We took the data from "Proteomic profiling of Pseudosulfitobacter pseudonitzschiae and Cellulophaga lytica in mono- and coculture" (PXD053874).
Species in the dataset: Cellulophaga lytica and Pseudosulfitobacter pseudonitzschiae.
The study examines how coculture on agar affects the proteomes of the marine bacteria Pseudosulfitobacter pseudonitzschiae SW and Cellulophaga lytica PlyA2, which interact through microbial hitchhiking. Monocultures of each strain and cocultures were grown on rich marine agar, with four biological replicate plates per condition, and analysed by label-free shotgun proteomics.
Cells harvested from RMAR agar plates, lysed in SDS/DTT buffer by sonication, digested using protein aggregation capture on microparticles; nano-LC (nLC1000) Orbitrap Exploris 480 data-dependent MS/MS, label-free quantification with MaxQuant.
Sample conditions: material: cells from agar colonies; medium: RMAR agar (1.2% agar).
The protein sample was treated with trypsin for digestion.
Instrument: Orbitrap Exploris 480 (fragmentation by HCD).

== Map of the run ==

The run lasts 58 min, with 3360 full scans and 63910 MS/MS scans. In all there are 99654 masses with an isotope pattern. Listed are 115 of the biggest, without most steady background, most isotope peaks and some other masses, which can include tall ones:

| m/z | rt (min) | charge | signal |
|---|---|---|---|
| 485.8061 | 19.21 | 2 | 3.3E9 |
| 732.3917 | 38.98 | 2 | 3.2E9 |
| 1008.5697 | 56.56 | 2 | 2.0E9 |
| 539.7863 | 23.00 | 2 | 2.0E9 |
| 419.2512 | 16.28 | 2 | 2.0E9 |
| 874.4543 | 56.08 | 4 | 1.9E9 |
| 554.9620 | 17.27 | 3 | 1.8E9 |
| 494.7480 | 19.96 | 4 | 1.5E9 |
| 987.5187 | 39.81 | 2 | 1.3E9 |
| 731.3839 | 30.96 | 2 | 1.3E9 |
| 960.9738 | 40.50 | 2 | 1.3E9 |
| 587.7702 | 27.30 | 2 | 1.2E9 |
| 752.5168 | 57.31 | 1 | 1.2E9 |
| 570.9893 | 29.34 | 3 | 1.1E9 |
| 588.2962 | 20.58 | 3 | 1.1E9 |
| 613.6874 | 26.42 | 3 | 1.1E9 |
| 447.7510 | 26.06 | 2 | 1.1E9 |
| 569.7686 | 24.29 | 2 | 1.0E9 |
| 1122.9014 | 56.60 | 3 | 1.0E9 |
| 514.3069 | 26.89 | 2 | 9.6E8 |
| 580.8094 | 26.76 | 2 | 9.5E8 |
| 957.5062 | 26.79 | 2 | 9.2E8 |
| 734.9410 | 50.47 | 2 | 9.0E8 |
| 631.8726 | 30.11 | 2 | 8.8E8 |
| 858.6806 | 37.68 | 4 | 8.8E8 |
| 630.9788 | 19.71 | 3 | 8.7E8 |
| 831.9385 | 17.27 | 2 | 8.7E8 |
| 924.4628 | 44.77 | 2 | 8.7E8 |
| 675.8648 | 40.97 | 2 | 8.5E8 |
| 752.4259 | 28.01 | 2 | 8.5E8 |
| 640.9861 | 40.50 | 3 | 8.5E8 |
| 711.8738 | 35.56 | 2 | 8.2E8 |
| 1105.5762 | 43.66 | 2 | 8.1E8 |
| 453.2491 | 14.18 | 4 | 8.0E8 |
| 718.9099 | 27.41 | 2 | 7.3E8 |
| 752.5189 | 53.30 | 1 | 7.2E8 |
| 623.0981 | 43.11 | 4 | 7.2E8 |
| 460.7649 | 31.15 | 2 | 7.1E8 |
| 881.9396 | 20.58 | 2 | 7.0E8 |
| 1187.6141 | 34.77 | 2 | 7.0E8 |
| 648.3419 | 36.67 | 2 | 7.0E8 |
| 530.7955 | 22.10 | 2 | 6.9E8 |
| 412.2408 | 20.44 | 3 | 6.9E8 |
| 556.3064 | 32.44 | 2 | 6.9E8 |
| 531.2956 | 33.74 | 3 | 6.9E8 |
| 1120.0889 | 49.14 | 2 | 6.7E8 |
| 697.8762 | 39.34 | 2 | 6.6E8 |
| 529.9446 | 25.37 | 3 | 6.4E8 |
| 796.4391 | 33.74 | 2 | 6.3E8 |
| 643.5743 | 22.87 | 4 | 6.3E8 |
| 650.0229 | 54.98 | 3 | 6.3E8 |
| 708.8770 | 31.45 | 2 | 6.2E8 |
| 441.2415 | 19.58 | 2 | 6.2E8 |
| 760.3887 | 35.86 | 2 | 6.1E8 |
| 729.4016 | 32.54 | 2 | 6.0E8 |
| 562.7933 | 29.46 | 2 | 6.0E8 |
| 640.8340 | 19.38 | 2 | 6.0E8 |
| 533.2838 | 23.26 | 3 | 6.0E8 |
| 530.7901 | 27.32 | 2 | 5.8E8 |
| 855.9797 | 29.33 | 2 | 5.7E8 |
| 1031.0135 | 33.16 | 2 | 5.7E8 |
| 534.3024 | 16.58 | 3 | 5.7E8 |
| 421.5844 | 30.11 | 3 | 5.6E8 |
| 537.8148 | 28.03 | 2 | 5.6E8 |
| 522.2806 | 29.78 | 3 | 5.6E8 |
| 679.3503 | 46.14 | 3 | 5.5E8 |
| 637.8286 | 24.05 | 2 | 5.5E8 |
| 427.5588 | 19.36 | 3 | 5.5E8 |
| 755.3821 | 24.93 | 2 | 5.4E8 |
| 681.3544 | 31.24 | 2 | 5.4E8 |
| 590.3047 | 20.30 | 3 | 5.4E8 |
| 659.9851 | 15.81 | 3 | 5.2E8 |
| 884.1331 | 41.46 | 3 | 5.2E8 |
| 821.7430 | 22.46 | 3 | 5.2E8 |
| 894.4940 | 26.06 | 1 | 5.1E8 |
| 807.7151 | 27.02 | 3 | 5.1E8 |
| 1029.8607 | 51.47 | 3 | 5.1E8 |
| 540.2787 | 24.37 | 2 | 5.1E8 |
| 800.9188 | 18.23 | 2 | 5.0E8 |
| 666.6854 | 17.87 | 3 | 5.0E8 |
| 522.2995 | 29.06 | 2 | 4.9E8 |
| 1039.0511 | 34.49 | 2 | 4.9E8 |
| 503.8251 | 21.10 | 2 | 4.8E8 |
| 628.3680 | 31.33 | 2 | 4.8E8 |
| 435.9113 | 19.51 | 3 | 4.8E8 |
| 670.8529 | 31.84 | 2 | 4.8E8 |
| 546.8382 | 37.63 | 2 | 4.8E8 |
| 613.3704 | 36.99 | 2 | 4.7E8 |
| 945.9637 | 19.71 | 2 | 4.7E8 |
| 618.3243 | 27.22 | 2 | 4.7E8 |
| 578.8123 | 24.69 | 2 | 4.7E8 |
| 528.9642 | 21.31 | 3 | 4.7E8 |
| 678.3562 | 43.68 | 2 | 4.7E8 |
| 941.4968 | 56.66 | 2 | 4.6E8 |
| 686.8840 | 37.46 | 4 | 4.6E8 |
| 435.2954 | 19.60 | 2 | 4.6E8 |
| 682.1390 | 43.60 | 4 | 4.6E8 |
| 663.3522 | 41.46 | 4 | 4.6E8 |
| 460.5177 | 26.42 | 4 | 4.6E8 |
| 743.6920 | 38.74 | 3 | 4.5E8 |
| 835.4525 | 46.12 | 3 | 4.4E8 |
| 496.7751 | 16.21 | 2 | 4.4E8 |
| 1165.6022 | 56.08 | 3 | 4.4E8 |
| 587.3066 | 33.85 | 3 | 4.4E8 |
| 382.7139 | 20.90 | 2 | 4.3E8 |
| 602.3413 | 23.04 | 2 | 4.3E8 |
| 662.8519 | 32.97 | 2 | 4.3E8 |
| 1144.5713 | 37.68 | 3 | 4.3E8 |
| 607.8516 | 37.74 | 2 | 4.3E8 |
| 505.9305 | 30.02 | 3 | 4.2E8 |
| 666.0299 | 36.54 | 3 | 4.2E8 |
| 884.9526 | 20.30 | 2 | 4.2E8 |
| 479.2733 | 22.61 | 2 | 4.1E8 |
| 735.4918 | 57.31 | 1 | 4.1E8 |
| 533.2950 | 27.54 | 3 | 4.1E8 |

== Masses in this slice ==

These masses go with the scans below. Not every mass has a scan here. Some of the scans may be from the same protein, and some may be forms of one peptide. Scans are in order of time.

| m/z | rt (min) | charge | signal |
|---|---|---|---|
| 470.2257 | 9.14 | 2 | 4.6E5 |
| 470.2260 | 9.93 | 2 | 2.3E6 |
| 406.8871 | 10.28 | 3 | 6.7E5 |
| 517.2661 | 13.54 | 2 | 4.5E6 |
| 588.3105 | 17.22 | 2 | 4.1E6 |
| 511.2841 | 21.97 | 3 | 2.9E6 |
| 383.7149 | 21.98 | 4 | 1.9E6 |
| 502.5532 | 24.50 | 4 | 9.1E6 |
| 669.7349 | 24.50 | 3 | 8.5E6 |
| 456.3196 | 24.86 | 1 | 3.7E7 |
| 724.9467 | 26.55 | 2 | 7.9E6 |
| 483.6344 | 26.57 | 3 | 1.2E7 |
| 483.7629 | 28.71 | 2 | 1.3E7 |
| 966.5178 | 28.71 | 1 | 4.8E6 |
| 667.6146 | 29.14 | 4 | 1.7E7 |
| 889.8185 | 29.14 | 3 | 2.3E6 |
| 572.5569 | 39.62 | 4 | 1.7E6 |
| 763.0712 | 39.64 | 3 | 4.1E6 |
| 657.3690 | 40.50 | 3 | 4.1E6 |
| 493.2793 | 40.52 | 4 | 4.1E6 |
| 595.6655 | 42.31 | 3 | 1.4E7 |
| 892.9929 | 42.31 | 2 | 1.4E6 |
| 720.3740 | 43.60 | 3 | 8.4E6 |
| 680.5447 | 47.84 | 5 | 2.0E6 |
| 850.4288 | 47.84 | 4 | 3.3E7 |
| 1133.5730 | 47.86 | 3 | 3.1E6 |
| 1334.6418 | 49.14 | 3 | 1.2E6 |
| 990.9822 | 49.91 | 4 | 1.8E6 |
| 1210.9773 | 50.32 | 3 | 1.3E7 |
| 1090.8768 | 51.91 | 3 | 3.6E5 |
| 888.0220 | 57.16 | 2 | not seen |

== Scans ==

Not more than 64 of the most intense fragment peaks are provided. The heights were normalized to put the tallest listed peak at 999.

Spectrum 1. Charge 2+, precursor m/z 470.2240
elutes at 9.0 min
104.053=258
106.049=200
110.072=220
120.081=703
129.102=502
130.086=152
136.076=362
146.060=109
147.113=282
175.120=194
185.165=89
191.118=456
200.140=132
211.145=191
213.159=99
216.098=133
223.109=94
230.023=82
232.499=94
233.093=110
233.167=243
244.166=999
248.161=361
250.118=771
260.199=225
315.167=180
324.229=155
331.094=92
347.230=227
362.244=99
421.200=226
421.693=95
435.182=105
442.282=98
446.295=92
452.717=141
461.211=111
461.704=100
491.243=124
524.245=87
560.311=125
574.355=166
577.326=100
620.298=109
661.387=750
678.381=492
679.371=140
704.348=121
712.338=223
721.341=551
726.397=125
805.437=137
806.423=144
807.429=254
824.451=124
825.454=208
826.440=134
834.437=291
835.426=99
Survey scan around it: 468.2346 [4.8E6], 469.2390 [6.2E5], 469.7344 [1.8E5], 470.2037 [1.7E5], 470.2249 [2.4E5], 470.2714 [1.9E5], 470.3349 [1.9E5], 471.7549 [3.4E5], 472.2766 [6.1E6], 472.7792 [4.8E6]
Candidates:
* AFTENETK | confident
From: 3,4-dihydroxy-2-butanone 4-phosphate synthase (ribB, F0RDB2)
Fragment ions:
147.113  y1
248.161  y2
491.243  y4
620.298  y5
721.341  y6
129.102  y1-H2O
130.086  y1-NH3
191.118  a2
120.081  imm. F

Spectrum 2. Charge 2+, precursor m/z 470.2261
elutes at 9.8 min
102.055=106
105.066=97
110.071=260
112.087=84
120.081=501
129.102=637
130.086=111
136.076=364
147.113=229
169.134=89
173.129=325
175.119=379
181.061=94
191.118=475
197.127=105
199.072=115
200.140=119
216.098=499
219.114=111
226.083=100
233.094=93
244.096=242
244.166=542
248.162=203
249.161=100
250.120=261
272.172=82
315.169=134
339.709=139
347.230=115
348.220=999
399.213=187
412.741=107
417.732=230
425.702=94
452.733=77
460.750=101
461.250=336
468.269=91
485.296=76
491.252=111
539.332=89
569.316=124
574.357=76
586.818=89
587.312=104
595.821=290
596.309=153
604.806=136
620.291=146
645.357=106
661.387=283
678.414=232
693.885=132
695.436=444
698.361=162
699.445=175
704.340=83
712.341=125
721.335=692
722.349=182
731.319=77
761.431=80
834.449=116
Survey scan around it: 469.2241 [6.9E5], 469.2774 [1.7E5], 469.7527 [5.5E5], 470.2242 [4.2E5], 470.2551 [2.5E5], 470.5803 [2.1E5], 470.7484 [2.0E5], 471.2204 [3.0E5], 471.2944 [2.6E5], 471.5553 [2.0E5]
Same precursor as scan 1. Recurring here: that scan's y1, y2, y4, y5 and y6.
Candidates:
* AFTENETK | confident
From: 3,4-dihydroxy-2-butanone 4-phosphate synthase (ribB, F0RDB2)
Fragment ions:
147.113  y1
248.162  y2
491.252  y4
620.291  y5
721.335  y6
219.114  b2
129.102  y1-H2O
130.086  y1-NH3
425.702  y7-H2O 2+
191.118  a2
102.055  imm. E
120.081  imm. F

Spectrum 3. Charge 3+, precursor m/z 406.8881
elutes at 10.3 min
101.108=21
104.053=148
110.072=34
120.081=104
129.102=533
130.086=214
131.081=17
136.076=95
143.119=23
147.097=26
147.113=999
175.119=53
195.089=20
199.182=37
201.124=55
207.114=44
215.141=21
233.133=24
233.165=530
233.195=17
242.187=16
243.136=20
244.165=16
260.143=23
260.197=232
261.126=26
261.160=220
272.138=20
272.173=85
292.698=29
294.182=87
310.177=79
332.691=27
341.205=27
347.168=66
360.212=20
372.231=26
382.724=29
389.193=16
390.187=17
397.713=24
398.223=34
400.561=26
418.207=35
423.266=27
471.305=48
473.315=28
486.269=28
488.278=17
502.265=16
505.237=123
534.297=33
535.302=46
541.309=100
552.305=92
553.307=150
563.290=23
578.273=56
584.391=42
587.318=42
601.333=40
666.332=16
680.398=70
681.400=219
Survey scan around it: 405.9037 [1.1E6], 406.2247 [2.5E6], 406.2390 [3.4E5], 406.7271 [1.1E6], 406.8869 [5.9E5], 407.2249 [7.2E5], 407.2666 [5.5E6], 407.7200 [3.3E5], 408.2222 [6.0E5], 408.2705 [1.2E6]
Candidates:
* GKGVTTGISAGDR | leaning
From: 3,4-dihydroxy-2-butanone 4-phosphate synthase (ribB, F0RDB2), if the peptide is right
Fragment ions:
175.119  y1
347.168  y3
418.207  y4
505.237  y5
601.333  b7
272.138  y2-H2O
101.108  imm. K

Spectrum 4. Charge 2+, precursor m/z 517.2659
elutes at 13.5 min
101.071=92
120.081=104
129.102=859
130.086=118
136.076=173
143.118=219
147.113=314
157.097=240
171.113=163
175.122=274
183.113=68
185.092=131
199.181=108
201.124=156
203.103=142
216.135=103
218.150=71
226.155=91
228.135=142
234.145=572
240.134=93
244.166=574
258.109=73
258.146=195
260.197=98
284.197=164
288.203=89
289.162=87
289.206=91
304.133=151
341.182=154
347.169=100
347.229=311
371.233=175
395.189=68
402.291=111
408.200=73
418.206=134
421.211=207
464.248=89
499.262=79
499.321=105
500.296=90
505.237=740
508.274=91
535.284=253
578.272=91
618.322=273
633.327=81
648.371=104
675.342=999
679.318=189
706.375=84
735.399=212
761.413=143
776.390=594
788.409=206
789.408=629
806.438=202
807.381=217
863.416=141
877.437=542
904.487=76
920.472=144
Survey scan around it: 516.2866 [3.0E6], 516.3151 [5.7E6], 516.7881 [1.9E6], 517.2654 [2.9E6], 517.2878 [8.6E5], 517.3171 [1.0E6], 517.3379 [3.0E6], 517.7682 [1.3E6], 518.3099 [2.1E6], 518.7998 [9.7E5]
Candidates:
* GVTTGISAGDR | fairly confident
From: 3,4-dihydroxy-2-butanone 4-phosphate synthase (ribB, F0RDB2)
Fragment ions:
175.122  y1
347.169  y3
418.206  y4
505.237  y5
618.322  y6
675.342  y7
776.390  y8
877.437  y9
157.097  b2
258.146  b3
240.134  b3-H2O
341.182  b4-H2O
129.102  a2
Likely co-fragmented peptide: LNASIATTSR/2 at m/z 517.29, with b2 228.135, y4 464.248, y5 535.284, y6 648.371, y7 735.399, y8 806.438

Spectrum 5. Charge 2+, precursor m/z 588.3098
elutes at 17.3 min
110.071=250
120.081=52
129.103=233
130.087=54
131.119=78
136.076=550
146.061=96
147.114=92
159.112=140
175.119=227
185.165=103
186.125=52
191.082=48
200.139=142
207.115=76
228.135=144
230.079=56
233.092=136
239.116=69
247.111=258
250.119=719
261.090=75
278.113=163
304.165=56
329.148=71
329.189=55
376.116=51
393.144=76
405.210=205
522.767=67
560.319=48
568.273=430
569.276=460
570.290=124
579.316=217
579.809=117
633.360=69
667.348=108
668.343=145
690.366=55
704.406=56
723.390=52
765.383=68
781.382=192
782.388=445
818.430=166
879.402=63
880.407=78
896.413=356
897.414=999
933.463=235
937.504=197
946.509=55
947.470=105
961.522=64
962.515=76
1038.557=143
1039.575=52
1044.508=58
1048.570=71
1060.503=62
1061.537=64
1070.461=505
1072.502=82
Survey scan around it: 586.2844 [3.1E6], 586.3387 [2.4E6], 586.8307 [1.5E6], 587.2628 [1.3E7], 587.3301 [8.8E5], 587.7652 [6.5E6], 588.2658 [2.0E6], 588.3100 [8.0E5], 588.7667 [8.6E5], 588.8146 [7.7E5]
Candidates:
* HTTILSYGQR | doubtful
From: Endonuclease I (Celly_1084, F0REV8), if the peptide is right
Fragment ions:
175.119  y1
723.390  y6
937.504  y8
1038.557  y9
239.116  b2
579.316  precursor-H2O 2+
579.809  precursor-NH3 2+
110.071  imm. H
136.076  imm. Y
Likely co-fragmented peptide: NYDNVYTER/2 at m/z 587.26, with b2 278.113, y2 304.165, b3 393.144, y3 405.210, y4 568.273, y6 781.382, y7 896.413

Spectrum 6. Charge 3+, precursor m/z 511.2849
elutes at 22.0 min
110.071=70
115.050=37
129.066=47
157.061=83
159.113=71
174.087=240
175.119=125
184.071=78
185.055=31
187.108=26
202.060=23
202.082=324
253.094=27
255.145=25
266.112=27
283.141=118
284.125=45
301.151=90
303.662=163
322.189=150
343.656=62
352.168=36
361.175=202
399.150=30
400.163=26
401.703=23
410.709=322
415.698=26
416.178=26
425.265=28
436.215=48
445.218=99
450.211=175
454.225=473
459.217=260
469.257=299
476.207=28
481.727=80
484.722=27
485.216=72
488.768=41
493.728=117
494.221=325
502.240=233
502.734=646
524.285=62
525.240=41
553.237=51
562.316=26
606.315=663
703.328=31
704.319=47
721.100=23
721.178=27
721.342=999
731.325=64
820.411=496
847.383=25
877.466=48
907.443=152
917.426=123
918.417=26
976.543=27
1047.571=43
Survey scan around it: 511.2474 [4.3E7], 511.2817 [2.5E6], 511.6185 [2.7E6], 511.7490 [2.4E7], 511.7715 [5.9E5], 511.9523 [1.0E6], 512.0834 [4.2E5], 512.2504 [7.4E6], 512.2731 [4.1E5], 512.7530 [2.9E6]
Candidates:
* LGSNIAVSDLHHLR | fairly confident
From: Endonuclease I (Celly_1084, F0REV8)
Fragment ions:
175.119  y1
425.265  y3
562.316  y4
877.466  y7
976.543  y8
488.768  y8 2+
1047.571  y9
524.285  y9 2+
110.071  imm. H
Likely co-fragmented peptide: NSVDHFFR/2 at m/z 511.25, with b2 202.082, b3 301.151, y2 322.189, b4 416.178, y3 469.257, b5 553.237, y4 606.315, y5 721.342, y6 820.411, y7 907.443

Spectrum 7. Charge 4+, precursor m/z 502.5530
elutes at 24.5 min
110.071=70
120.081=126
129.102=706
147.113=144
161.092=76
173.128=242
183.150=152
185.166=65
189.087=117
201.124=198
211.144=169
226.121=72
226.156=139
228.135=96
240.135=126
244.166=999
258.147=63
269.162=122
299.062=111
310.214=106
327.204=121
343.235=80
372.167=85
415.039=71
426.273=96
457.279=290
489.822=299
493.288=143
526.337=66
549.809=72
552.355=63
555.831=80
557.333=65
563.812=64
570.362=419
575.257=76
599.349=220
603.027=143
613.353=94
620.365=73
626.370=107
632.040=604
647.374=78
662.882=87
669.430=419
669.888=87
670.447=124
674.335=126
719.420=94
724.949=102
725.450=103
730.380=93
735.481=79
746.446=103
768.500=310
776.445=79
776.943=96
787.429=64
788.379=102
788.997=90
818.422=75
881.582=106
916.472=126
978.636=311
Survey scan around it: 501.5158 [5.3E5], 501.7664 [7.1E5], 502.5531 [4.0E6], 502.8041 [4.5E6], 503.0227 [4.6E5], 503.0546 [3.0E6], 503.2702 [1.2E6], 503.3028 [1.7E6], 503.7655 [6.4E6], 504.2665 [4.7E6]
Candidates:
* ISTEKEVNKPLVVINVPK | confident
From: Deacetylase PdaC domain-containing protein (Celly_1064, F0RET8)
Fragment ions:
147.113  y1
244.166  y2
343.235  y3
457.279  y4
570.362  y5
669.430  y6
768.500  y7
881.582  y8
978.636  y9
489.822  y9 2+
724.949  y13 2+
788.997  y14 2+
526.337  y14 3+
603.027  y16 3+
632.040  y17 3+
201.124  b2
787.429  b7
563.812  b10 2+
669.888  b12 2+
719.420  b13 2+
129.102  y1-H2O
226.156  y2-H2O
173.128  a2
161.092  internal ST-CO
183.150  internal PL-CO
189.087  internal ST
211.144  internal PL
228.135  internal IN
240.135  internal EK-H2O
258.147  internal EK
310.214  internal PLV
327.204  internal VIN
426.273  internal VVIN
725.450  y13 2+ isotope

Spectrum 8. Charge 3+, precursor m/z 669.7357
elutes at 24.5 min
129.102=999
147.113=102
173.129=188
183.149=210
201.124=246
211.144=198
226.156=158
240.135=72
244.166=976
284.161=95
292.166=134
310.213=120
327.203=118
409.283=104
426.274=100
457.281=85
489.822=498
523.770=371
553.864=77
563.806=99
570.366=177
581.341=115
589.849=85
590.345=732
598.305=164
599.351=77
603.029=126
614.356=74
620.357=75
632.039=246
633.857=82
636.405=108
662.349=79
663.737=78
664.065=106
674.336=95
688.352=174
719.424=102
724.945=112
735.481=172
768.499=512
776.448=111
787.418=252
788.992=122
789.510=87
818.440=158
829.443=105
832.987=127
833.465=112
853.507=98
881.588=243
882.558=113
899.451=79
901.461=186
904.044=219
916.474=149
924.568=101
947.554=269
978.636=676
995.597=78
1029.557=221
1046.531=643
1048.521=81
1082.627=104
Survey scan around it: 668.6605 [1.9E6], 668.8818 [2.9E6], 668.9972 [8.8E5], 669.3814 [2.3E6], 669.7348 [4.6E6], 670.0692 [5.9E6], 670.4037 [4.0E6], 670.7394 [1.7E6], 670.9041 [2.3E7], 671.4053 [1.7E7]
The same neutral mass as scan 7, at another charge and at about the same time. The peaks in common include scan 7's y7, y8, y9, y9 2+, y13 2+, y14 2+, y16 3+ and y17 3+.
Candidates:
* ISTEKEVNKPLVVINVPK | confident
From: Deacetylase PdaC domain-containing protein (Celly_1064, F0RET8)
Fragment ions:
147.113  y1
244.166  y2
457.281  y4
570.366  y5
768.499  y7
881.588  y8
978.636  y9
489.822  y9 2+
553.864  y10 2+
724.945  y13 2+
788.992  y14 2+
853.507  y15 2+
904.044  y16 2+
603.029  y16 3+
947.554  y17 2+
632.039  y17 3+
201.124  b2
688.352  b6
787.418  b7
901.461  b8
1029.557  b9
563.806  b10 2+
620.357  b11 2+
719.424  b13 2+
832.987  b15 2+
129.102  y1-H2O
226.156  y2-H2O
284.161  b3-H2O
173.129  a2
663.737  precursor-H2O 3+
664.065  precursor-NH3 3+
183.149  internal PL-CO
211.144  internal PL
310.213  internal PLV
327.203  internal VIN
409.283  internal PLVV
426.274  internal VVIN
636.405  internal PLVVIN

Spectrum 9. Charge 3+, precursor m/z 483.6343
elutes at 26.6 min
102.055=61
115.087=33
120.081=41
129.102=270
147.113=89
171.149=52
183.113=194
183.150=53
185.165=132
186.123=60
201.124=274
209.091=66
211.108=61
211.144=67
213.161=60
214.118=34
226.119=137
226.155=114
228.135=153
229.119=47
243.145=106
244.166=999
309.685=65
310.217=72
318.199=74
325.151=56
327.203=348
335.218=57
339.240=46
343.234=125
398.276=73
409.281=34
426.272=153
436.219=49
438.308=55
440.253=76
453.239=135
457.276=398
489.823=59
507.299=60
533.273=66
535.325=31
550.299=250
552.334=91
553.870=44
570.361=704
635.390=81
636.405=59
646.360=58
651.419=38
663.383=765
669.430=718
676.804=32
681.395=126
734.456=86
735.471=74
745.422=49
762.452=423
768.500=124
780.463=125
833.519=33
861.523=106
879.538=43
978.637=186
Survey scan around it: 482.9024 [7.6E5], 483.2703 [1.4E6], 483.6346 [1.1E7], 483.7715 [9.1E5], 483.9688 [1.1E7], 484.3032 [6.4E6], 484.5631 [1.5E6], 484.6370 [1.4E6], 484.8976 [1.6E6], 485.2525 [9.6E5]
Relative to scan 7, the neutral mass is about 558.30 Da lighter. Shared peaks include scan 7's y2, y3, y4, y5, y6, y7, y9 and y9 2+.
Candidates:
* EVNKPLVVINVPK | confident
From: Deacetylase PdaC domain-containing protein (Celly_1064, F0RET8)
Fragment ions:
147.113  y1
244.166  y2
343.234  y3
457.276  y4
570.361  y5
669.430  y6
335.218  y6 2+
768.500  y7
978.637  y9
489.823  y9 2+
553.870  y10 2+
229.119  b2
681.395  b6
780.463  b7
879.538  b8
129.102  y1-H2O
226.155  y2-H2O
440.253  y4-NH3
211.108  b2-H2O
325.151  b3-H2O
550.299  b5-H2O
663.383  b6-H2O
762.452  b7-H2O
861.523  b8-H2O
102.055  a1
201.124  a2
183.150  internal PL-CO
185.165  internal LV-CO
186.123  internal VN-CO
211.144  internal PL
213.161  internal LV
214.118  internal VN
228.135  internal IN
243.145  internal NK
327.203  internal VIN
339.240  internal KPL
409.281  internal PLVV
426.272  internal VVIN
438.308  internal KPLV
636.405  internal PLVVIN

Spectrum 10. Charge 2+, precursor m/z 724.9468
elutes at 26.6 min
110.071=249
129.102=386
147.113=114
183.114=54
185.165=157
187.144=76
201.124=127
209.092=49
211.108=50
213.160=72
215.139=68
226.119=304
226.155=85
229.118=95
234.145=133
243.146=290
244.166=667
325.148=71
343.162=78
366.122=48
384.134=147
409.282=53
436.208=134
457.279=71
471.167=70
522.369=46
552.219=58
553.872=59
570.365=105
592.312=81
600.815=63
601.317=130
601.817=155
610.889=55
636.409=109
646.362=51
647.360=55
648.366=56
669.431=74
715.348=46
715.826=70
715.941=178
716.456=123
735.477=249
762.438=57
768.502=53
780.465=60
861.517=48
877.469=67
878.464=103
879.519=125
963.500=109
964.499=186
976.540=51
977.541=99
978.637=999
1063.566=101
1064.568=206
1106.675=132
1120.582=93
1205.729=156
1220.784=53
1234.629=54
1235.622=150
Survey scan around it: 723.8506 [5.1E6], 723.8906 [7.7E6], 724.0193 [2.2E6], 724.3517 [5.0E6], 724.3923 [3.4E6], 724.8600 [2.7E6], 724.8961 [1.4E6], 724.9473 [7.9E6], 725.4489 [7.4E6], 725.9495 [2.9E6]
Same neutral mass as scan 9, in a different charge state and at about the same time. Recurring here: that scan's y1, y2, y4, y5, y6, y7, y9 and y10 2+.
Candidates:
* EVNKPLVVINVPK | confident
From: Deacetylase PdaC domain-containing protein (Celly_1064, F0RET8)
Fragment ions:
147.113  y1
244.166  y2
457.279  y4
570.365  y5
669.431  y6
768.502  y7
978.637  y9
553.872  y10 2+
1220.784  y11
610.889  y11 2+
229.118  b2
343.162  b3
780.465  b7
879.519  b8
1106.675  b10
1205.729  b11
129.102  y1-H2O
226.155  y2-H2O
211.108  b2-H2O
325.148  b3-H2O
861.517  b8-H2O
201.124  a2
715.941  precursor-H2O 2+
185.165  internal LV-CO
213.160  internal LV
243.146  internal NK
409.282  internal PLVV
522.369  internal PLVVI
636.409  internal PLVVIN
Likely co-fragmented peptide: DMHSVVQTISDSK/2 at m/z 723.85, with y2 234.145, b3 384.134, y4 436.208, b4 471.167, y8 877.469, y9 976.540, y10 1063.566

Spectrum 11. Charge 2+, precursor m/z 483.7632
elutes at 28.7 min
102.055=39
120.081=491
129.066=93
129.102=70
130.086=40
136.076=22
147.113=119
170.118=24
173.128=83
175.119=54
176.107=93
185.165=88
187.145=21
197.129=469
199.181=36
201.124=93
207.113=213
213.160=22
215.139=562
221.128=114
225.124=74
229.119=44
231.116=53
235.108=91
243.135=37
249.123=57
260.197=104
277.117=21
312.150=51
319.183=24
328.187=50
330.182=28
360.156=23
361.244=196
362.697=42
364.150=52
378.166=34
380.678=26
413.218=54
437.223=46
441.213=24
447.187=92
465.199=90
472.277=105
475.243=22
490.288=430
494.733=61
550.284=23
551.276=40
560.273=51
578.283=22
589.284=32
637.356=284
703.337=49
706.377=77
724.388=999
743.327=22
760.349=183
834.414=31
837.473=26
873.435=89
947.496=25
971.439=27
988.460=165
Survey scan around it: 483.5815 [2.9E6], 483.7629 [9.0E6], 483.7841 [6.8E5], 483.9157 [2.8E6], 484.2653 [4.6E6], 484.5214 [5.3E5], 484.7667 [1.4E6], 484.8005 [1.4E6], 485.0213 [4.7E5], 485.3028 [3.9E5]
Candidates:
* EISFETLK | confident
From: Deacetylase PdaC domain-containing protein (Celly_1064, F0RET8)
Fragment ions:
147.113  y1
260.197  y2
361.244  y3
490.288  y4
637.356  y5
319.183  y5 2+
724.388  y6
362.697  y6 2+
837.473  y7
243.135  b2
129.102  y1-H2O
130.086  y1-NH3
472.277  y4-H2O
706.377  y6-H2O
225.124  b2-H2O
102.055  a1
215.139  a2
475.243  precursor-NH3 2+
173.128  internal IS-CO
201.124  internal IS
207.113  internal SF-CO
235.108  internal SF
277.117  internal FE
360.156  internal FET-H2O
364.150  internal SFE
378.166  internal FET
465.199  internal SFET
120.081  imm. F
Likely co-fragmented peptide: FTVIDLGNNYHR/3 at m/z 483.58, with y1 175.119, b2 249.123, y4 589.284, y6 760.349, y7 873.435, y8 988.460

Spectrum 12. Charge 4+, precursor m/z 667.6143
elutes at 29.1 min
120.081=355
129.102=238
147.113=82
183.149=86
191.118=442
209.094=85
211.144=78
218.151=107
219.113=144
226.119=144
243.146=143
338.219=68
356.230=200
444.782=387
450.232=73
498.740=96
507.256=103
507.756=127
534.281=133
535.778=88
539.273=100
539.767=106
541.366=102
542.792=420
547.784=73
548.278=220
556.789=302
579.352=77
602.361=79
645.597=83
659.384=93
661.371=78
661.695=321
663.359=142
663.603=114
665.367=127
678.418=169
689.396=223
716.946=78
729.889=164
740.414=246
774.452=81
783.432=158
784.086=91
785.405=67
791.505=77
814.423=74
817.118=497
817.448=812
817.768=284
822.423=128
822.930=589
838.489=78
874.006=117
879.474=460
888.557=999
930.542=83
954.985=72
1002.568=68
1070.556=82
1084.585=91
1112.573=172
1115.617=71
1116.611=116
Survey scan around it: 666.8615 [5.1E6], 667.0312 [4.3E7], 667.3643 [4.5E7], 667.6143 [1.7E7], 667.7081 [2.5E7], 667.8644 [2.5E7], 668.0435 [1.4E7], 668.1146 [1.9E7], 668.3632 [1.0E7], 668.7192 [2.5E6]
Candidates:
* AFTENETKAQDLARPGHIFPLIAK | confident
From: 3,4-dihydroxy-2-butanone 4-phosphate synthase (ribB, F0RDB2)
Fragment ions:
147.113  y1
218.151  y2
541.366  y5
716.946  y13 2+
774.452  y14 2+
838.489  y15 2+
874.006  y16 2+
659.384  y18 3+
740.414  y20 3+
783.432  y21 3+
817.118  y22 3+
219.113  b2
1112.573  b20 2+
817.448  b22 3+
129.102  y1-H2O
191.118  a2
663.359  precursor-NH3 4+
120.081  imm. F
Likely co-fragmented peptide: NKLWENVNALQSGLKER/3 at m/z 667.03, with b2 243.146, b3 356.230, y5 602.361, y6 689.396, y8 930.542, y10 1115.617

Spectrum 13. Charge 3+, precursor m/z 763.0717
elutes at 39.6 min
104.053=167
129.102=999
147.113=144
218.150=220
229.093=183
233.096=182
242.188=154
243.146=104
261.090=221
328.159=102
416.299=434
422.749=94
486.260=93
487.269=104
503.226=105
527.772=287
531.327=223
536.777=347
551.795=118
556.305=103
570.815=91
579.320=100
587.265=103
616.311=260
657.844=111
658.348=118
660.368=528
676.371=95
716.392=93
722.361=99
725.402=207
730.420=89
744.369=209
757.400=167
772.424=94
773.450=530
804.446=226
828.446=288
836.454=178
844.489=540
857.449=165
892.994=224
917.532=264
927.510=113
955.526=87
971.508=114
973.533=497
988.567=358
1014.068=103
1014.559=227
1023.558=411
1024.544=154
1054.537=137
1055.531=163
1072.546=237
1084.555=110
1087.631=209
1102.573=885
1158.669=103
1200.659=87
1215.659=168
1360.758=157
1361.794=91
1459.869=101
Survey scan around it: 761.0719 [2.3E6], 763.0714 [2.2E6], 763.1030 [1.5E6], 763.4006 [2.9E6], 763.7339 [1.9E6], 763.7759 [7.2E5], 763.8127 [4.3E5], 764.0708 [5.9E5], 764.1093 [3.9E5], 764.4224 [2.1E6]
Candidates:
* MENKIQLNTIEEAIEDIRK | confident
From: 3,4-dihydroxy-2-butanone 4-phosphate synthase (ribB, F0RDB2)
Fragment ions:
147.113  y1
416.299  y3
531.327  y4
660.368  y5
773.450  y6
844.489  y7
422.749  y7 2+
973.533  y8
487.269  y8 2+
1102.573  y9
551.795  y9 2+
1215.659  y10
772.424  y13 2+
836.454  y14 2+
892.994  y15 2+
1014.068  y17 2+
261.090  b2
503.226  b4
616.311  b5
744.369  b6
857.449  b7
971.508  b8
486.260  b8 2+
1072.546  b9
536.777  b9 2+
657.844  b11 2+
722.361  b12 2+
129.102  y1-H2O
955.526  y8-H2O
1084.555  y9-H2O
1054.537  b9-H2O
1055.531  b9-NH3
527.772  b9-H2O 2+
233.096  a2
757.400  precursor-NH3 3+
243.146  internal NK
104.053  imm. M
658.348  b11 2+ isotope
Likely co-fragmented peptide: LKGEETAVVTTAVALTKDLEAK/3 at m/z 763.10, with y2 218.150, b2 242.188, y7 804.446, b8 828.446, y8 917.532, b9 927.510, y9 988.567, y10 1087.631, y11 1158.669

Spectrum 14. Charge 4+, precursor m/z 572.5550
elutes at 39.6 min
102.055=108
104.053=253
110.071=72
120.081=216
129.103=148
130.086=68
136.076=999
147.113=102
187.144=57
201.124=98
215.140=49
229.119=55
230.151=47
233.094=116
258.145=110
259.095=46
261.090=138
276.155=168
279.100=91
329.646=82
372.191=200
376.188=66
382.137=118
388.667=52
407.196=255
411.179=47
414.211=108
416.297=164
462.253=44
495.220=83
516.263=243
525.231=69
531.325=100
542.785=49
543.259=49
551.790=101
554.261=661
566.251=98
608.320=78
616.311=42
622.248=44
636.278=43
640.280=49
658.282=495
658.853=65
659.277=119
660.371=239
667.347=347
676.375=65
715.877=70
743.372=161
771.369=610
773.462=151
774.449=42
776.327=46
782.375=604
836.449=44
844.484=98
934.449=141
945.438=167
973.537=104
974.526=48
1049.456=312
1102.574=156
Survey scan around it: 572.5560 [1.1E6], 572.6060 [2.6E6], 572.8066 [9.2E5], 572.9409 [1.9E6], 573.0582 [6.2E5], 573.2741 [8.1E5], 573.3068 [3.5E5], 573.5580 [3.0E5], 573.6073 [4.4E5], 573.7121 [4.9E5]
The same neutral mass as scan 13, at another charge and at about the same time. Recurring here: scan 13's y3, y4, y5, y7, y8, y9, y9 2+ and y14 2+.
Candidates:
* MENKIQLNTIEEAIEDIRK | confident
From: 3,4-dihydroxy-2-butanone 4-phosphate synthase (ribB, F0RDB2)
Fragment ions:
147.113  y1
416.297  y3
531.325  y4
660.371  y5
844.484  y7
973.537  y8
1102.574  y9
551.790  y9 2+
658.853  y11 2+
715.877  y12 2+
836.449  y14 2+
676.375  y17 3+
261.090  b2
616.311  b5
129.103  y1-H2O
130.086  y1-NH3
542.785  y9-H2O 2+
233.094  a2
372.191  internal ENK
102.055  imm. E
104.053  imm. M

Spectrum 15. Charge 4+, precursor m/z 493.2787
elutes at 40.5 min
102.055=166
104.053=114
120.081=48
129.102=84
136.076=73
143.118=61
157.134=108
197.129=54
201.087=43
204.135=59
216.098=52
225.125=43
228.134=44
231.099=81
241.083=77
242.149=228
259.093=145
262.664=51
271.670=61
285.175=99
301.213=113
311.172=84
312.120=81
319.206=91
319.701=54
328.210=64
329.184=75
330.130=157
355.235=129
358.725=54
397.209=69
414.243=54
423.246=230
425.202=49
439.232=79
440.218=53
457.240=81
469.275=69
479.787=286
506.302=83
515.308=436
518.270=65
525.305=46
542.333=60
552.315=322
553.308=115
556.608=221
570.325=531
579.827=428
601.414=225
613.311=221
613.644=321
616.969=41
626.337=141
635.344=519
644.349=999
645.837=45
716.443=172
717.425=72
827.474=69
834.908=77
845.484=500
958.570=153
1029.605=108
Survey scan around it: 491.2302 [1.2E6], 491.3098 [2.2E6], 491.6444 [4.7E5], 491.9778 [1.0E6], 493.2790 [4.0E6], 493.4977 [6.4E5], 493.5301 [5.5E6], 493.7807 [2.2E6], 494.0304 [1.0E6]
Candidates:
* IQLNTIEEAIEDIRKGK | confident
From: 3,4-dihydroxy-2-butanone 4-phosphate synthase (ribB, F0RDB2)
Fragment ions:
204.135  y2
601.414  y5
301.213  y5 2+
716.443  y6
358.725  y6 2+
845.484  y7
423.246  y7 2+
958.570  y8
479.787  y8 2+
1029.605  y9
515.308  y9 2+
579.827  y10 2+
644.349  y11 2+
242.149  b2
355.235  b3
469.275  b4
570.325  b5
129.102  y1-H2O
827.474  y7-H2O
414.243  y7-H2O 2+
506.302  y9-H2O 2+
635.344  y11-H2O 2+
225.125  b2-NH3
552.315  b5-H2O
542.333  a5
201.087  internal EA
216.098  internal NT
228.134  internal LN
231.099  internal EE-CO
241.083  internal EE-H2O
259.093  internal EE
311.172  internal LNT-H2O
312.120  internal EEA-H2O
329.184  internal LNT
330.130  internal EEA
457.240  internal QLNT
102.055  imm. E

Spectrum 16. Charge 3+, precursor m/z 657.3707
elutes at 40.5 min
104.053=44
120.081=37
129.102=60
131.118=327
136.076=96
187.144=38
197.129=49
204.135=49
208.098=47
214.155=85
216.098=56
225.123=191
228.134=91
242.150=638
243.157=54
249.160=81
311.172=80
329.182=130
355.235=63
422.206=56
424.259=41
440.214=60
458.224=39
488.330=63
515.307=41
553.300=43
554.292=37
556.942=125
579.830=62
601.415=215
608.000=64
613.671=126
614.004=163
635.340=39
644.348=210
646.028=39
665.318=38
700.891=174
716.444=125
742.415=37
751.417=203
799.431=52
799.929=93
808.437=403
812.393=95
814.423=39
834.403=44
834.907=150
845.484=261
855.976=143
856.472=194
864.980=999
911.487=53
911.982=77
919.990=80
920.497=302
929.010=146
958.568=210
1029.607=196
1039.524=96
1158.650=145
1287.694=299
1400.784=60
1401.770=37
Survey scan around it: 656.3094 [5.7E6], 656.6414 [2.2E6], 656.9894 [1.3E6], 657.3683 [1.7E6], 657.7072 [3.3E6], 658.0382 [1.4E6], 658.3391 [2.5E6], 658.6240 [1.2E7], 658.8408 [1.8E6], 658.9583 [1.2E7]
The same neutral mass as scan 15, in a different charge state and at about the same time. The peaks in common include scan 15's y5, y6, y7, y8, y9, y9 2+, y10 2+ and y11 2+.
Candidates:
* IQLNTIEEAIEDIRKGK | confident
From: 3,4-dihydroxy-2-butanone 4-phosphate synthase (ribB, F0RDB2)
Fragment ions:
204.135  y2
488.330  y4
601.415  y5
716.444  y6
845.484  y7
958.568  y8
1029.607  y9
515.307  y9 2+
1158.650  y10
579.830  y10 2+
1287.694  y11
644.348  y11 2+
1400.784  y12
700.891  y12 2+
751.417  y13 2+
808.437  y14 2+
864.980  y15 2+
929.010  y16 2+
242.150  b2
355.235  b3
129.102  y1-H2O
635.340  y11-H2O 2+
742.415  y13-H2O 2+
799.431  y14-H2O 2+
799.929  y14-NH3 2+
855.976  y15-H2O 2+
856.472  y15-NH3 2+
920.497  y16-NH3 2+
225.123  b2-NH3
553.300  b5-NH3
214.155  a2
216.098  internal NT
228.134  internal LN
311.172  internal LNT-H2O
329.182  internal LNT
458.224  internal NTIE

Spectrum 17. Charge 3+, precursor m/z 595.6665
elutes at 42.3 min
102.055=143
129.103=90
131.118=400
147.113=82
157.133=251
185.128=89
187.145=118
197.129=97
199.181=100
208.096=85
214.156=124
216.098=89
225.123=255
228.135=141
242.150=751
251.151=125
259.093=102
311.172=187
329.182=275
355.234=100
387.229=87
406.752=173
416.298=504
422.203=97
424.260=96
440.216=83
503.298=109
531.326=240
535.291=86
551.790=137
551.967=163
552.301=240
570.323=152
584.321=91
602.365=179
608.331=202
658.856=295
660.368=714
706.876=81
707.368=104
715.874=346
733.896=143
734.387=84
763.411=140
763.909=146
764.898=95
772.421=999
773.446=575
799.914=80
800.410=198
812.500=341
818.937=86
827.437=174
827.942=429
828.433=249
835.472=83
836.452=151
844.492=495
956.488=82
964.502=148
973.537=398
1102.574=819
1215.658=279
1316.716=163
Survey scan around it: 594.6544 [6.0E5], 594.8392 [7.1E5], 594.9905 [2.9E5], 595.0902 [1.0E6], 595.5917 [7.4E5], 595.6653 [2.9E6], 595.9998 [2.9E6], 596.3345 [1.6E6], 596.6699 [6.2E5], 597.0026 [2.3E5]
Compared with scan 15, the neutral mass is about 185.11 Da lighter. Shared peaks include scan 15's b2, b3 and b5. Moved by the same mass, divided by the ion's charge: scan 15's y5 to 416.298 (y3 here), y6 to 531.326 (y4 here), y7 to 660.368 (y5 here), y8 to 773.446 (y6 here), y8 2+ to 387.229 (y6 2+ here).
Candidates:
* IQLNTIEEAIEDIRK | confident
From: 3,4-dihydroxy-2-butanone 4-phosphate synthase (ribB, F0RDB2)
Fragment ions:
147.113  y1
416.298  y3
531.326  y4
660.368  y5
773.446  y6
387.229  y6 2+
844.492  y7
973.537  y8
1102.574  y9
551.790  y9 2+
1215.658  y10
608.331  y10 2+
1316.716  y11
658.856  y11 2+
715.874  y12 2+
772.421  y13 2+
836.452  y14 2+
242.150  b2
355.234  b3
570.323  b5
129.103  y1-H2O
706.876  y12-H2O 2+
707.368  y12-NH3 2+
763.411  y13-H2O 2+
763.909  y13-NH3 2+
827.437  y14-H2O 2+
827.942  y14-NH3 2+
225.123  b2-NH3
214.156  a2
157.133  internal AI-CO
185.128  internal AI
216.098  internal NT
228.135  internal LN
259.093  internal EE
311.172  internal LNT-H2O
329.182  internal LNT
102.055  imm. E

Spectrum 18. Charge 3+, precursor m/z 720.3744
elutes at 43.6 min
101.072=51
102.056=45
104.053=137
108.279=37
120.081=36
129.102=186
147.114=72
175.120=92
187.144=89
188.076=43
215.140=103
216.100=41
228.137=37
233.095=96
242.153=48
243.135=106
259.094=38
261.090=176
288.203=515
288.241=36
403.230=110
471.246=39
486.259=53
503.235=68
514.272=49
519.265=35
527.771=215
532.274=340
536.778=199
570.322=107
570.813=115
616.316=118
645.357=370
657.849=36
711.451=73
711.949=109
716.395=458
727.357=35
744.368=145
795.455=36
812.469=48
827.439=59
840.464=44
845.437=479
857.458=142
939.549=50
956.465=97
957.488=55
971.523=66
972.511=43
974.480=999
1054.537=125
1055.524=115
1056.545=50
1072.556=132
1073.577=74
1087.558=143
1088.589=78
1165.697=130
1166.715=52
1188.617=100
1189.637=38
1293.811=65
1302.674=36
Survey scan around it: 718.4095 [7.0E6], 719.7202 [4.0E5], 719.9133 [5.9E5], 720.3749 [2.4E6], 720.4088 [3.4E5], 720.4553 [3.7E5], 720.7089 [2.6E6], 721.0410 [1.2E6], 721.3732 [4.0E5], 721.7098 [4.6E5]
Against scan 14, the neutral mass is about 128.09 Da lighter. Recurring here: scan 14's b2 and b5. Shifted by that mass: that scan's y3 to 288.203 (y2 here), y4 to 403.230 (y3 here), y5 to 532.274 (y4 here), y7 to 716.395 (y6 here), y8 to 845.437 (y7 here).
Candidates:
* MENKIQLNTIEEAIEDIR | confident
From: 3,4-dihydroxy-2-butanone 4-phosphate synthase (ribB, F0RDB2)
Fragment ions:
175.120  y1
288.203  y2
403.230  y3
532.274  y4
645.357  y5
716.395  y6
845.437  y7
974.480  y8
1087.558  y9
1188.617  y10
1302.674  y11
261.090  b2
503.235  b4
616.316  b5
744.368  b6
857.458  b7
486.259  b8 2+
1072.556  b9
536.778  b9 2+
657.849  b11 2+
827.439  y7-H2O
956.465  y8-H2O
1054.537  b9-H2O
1055.524  b9-NH3
527.771  b9-H2O 2+
233.095  a2
187.144  internal TI-CO
215.140  internal TI
216.100  internal NT
228.137  internal LN
242.153  internal IQ
243.135  internal IE
259.094  internal EE
471.246  internal IEDI
101.072  imm. Q
102.056  imm. E
104.053  imm. M

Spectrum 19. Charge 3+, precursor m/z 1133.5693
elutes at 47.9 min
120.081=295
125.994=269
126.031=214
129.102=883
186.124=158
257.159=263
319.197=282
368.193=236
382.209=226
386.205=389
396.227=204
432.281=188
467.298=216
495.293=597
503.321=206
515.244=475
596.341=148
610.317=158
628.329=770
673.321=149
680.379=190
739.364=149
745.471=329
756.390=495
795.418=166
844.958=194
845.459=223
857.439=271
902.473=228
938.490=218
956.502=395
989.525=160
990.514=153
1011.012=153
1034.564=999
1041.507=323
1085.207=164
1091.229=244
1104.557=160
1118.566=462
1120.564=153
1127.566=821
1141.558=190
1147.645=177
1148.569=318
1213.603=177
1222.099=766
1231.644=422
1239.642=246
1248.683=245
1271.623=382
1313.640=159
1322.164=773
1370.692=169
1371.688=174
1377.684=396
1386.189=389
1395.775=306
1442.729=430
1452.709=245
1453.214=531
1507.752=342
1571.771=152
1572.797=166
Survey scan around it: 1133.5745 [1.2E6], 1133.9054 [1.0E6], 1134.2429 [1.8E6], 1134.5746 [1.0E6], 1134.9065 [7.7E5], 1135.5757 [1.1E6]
Candidates:
* IPANVPINDTGFMFEEEVFTLPNNIGYTKK | fairly confident
From: Deacetylase PdaC domain-containing protein (Celly_1064, F0RET8)
Fragment ions:
596.341  y5
1034.564  y9
1147.645  y10
1248.683  y11
1395.775  y12
1452.709  y25 2+
396.227  b4
495.293  b5
1239.642  b12
1370.692  b13
129.102  y1-H2O
467.298  a5
1127.566  precursor-H2O 3+
382.209  internal PANV
120.081  imm. F
1371.688  b13 isotope
1453.214  y25 2+ isotope

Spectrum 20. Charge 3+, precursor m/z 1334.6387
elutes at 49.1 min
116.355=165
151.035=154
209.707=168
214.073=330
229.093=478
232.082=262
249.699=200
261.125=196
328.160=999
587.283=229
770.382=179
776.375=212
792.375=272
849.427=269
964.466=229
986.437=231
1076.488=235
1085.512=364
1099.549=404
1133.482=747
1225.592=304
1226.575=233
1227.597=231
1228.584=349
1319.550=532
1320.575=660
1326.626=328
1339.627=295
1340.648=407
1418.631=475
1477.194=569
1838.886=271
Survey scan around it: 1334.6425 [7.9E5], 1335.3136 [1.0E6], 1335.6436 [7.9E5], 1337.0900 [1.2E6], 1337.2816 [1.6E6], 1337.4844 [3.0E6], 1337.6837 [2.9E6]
Candidates:
* NNVIEEAQGNRNPFIDNPYLATIVWGGNEAENKWE | fairly confident
From: Endonuclease I (Celly_1084, F0REV8)
Fragment ions:
1133.482  y10
1319.550  y11
1418.631  y12
229.093  b2
328.160  b3
1225.592  b11
1339.627  b12
792.375  b14 2+
1227.597  b22-NH3 2+
261.125  internal PY
587.283  internal PFIDN

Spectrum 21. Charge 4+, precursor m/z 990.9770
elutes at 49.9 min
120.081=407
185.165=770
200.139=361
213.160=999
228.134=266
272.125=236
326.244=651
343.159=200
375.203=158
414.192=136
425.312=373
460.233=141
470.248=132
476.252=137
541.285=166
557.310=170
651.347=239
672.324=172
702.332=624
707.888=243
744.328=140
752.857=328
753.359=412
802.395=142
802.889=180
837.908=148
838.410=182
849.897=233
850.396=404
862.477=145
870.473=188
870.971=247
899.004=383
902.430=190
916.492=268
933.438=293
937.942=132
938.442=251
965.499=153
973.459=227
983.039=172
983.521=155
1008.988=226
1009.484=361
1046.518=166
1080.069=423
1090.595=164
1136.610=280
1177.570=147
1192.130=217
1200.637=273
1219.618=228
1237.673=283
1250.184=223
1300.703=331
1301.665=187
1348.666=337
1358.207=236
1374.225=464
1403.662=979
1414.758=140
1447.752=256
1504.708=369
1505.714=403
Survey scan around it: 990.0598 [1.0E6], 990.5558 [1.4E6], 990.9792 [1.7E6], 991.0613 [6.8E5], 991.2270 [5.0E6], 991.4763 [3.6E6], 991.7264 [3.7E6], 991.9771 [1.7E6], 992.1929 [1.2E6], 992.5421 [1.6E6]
Candidates:
* VIIVVDDEDRENEGDFVAAAEAVTPEMINFMATHGR | confident
From: 3,4-dihydroxy-2-butanone 4-phosphate synthase (ribB, F0RDB2)
Fragment ions:
470.248  y4
541.285  y5
672.324  y6
933.438  y8
1046.518  y9
1177.570  y10
1403.662  y12
702.332  y12 2+
1504.708  y13
752.857  y13 2+
802.395  y14 2+
837.908  y15 2+
902.430  y16 2+
937.942  y17 2+
973.459  y18 2+
1008.988  y19 2+
213.160  b2
326.244  b3
425.312  b4
849.897  b15 2+
1505.714  b28-H2O 2+
185.165  a2
200.139  internal IN-CO
228.134  internal IN
272.125  internal AAE
343.159  internal AAAE
375.203  internal INF
120.081  imm. F
753.359  y13 2+ isotope
802.889  y14 2+ isotope
838.410  y15 2+ isotope
850.396  b15 2+ isotope
938.442  y17 2+ isotope
1009.484  y19 2+ isotope

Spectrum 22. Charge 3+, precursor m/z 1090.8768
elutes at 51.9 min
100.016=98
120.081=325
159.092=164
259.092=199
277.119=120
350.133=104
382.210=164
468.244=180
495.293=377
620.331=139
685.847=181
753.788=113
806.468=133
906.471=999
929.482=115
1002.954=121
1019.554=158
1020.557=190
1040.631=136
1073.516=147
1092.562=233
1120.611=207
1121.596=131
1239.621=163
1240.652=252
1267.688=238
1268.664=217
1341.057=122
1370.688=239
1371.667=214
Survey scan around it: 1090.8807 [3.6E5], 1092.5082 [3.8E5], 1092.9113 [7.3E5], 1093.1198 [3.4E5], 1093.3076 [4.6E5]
Compared with scan 19, the neutral mass is about 128.08 Da lighter. Shared peaks include scan 19's b5, b12 and b13. Moved by the same mass: that scan's y9 to 906.471 (y8 here), y10 to 1019.554 (y9 here), y11 to 1120.611 (y10 here), y12 to 1267.688 (y11 here).
Candidates:
* IPANVPINDTGFMFEEEVFTLPNNIGYTK | fairly confident
From: Deacetylase PdaC domain-containing protein (Celly_1064, F0RET8)
Fragment ions:
468.244  y4
906.471  y8
1019.554  y9
1120.611  y10
1267.688  y11
495.293  b5
1092.562  b11
1239.621  b12
1370.688  b13
259.092  internal EE
277.119  internal FE
382.210  internal PANV
120.081  imm. F
1020.557  y9 isotope

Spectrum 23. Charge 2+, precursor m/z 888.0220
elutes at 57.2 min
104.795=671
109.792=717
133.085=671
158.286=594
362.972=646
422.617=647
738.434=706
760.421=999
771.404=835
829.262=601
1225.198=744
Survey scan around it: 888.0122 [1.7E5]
Candidates:
* DAKGRPIKSGPITVHAK | doubtful
From: D-alanyl-D-alanine carboxypeptidase/D-alanyl-D-alanine-endopeptidase (dacB, A0A9Q2NST8, Pseudosulfitobacter pseudonitzschiae), if the peptide is right
Fragment ions:
738.434  b7

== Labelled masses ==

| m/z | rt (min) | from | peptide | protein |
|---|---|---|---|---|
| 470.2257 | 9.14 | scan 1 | AFTENETK | ribB |
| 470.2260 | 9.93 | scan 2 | AFTENETK | ribB |
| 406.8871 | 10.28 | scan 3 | GKGVTTGISAGDR (uncertain) | ribB, if the peptide is right |
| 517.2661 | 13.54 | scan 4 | GVTTGISAGDR | ribB |
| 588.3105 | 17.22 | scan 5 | HTTILSYGQR (only a guess) | Endonuclease I (F0REV8), if the peptide is right |
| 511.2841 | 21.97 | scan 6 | LGSNIAVSDLHHLR | Endonuclease I (F0REV8) |
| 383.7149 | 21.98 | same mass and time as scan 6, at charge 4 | LGSNIAVSDLHHLR | Endonuclease I (F0REV8) |
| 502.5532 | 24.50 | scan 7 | ISTEKEVNKPLVVINVPK | Deacetylase PdaC domain-containing protein (F0RET8) |
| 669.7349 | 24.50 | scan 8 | ISTEKEVNKPLVVINVPK | Deacetylase PdaC domain-containing protein (F0RET8) |
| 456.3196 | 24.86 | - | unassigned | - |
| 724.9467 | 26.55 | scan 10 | EVNKPLVVINVPK | Deacetylase PdaC domain-containing protein (F0RET8) |
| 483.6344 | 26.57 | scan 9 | EVNKPLVVINVPK | Deacetylase PdaC domain-containing protein (F0RET8) |
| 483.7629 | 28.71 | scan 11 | EISFETLK | Deacetylase PdaC domain-containing protein (F0RET8) |
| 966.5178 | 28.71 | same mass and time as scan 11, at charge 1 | EISFETLK | Deacetylase PdaC domain-containing protein (F0RET8) |
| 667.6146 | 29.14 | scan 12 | AFTENETKAQDLARPGHIFPLIAK | ribB |
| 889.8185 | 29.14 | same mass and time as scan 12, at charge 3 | AFTENETKAQDLARPGHIFPLIAK | ribB |
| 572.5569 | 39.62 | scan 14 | MENKIQLNTIEEAIEDIRK | ribB |
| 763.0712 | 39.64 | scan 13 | MENKIQLNTIEEAIEDIRK | ribB |
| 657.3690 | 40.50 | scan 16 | IQLNTIEEAIEDIRKGK | ribB |
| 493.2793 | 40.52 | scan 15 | IQLNTIEEAIEDIRKGK | ribB |
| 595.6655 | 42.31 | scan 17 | IQLNTIEEAIEDIRK | ribB |
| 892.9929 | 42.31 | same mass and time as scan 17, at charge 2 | IQLNTIEEAIEDIRK | ribB |
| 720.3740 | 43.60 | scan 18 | MENKIQLNTIEEAIEDIR | ribB |
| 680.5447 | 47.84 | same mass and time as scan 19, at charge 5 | IPANVPINDTGFMFEEEVFTLPNNIGYTKK | Deacetylase PdaC domain-containing protein (F0RET8) |
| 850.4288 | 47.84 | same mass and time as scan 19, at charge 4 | IPANVPINDTGFMFEEEVFTLPNNIGYTKK | Deacetylase PdaC domain-containing protein (F0RET8) |
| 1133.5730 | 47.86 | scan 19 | IPANVPINDTGFMFEEEVFTLPNNIGYTKK | Deacetylase PdaC domain-containing protein (F0RET8) |
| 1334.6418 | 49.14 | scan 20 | NNVIEEAQGNRNPFIDNPYLATIVWGGNEAENKWE | Endonuclease I (F0REV8) |
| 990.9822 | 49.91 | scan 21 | VIIVVDDEDRENEGDFVAAAEAVTPEMINFMATHGR | ribB |
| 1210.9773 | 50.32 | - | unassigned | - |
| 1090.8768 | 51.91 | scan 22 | IPANVPINDTGFMFEEEVFTLPNNIGYTK | Deacetylase PdaC domain-containing protein (F0RET8) |
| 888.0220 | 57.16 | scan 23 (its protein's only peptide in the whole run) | DAKGRPIKSGPITVHAK (only a guess) | dacB, if the peptide is right (rests on one peptide) |

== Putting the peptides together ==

- Scans 1, 2, 4, 12, 13, 14, 15, 16, 17, 18 and 21: 8 peptides of 3,4-dihydroxy-2-butanone 4-phosphate synthase (ribB, F0RDB2). These scans cover residues 1-57, 99-109 and 115-138 of its 376 residues. Scan 3 may belong here too.
- Scans 6 and 20: 2 peptides of Endonuclease I (Celly_1084, F0REV8). These scans cover residues 331-344 and 425-459 of its 459 residues. Scan 5 may belong here too.
- Scans 7, 8, 9, 10, 11, 19 and 22: 5 peptides of Deacetylase PdaC domain-containing protein (Celly_1064, F0RET8). These scans cover residues 22-47 and 180-209 of its 249 residues.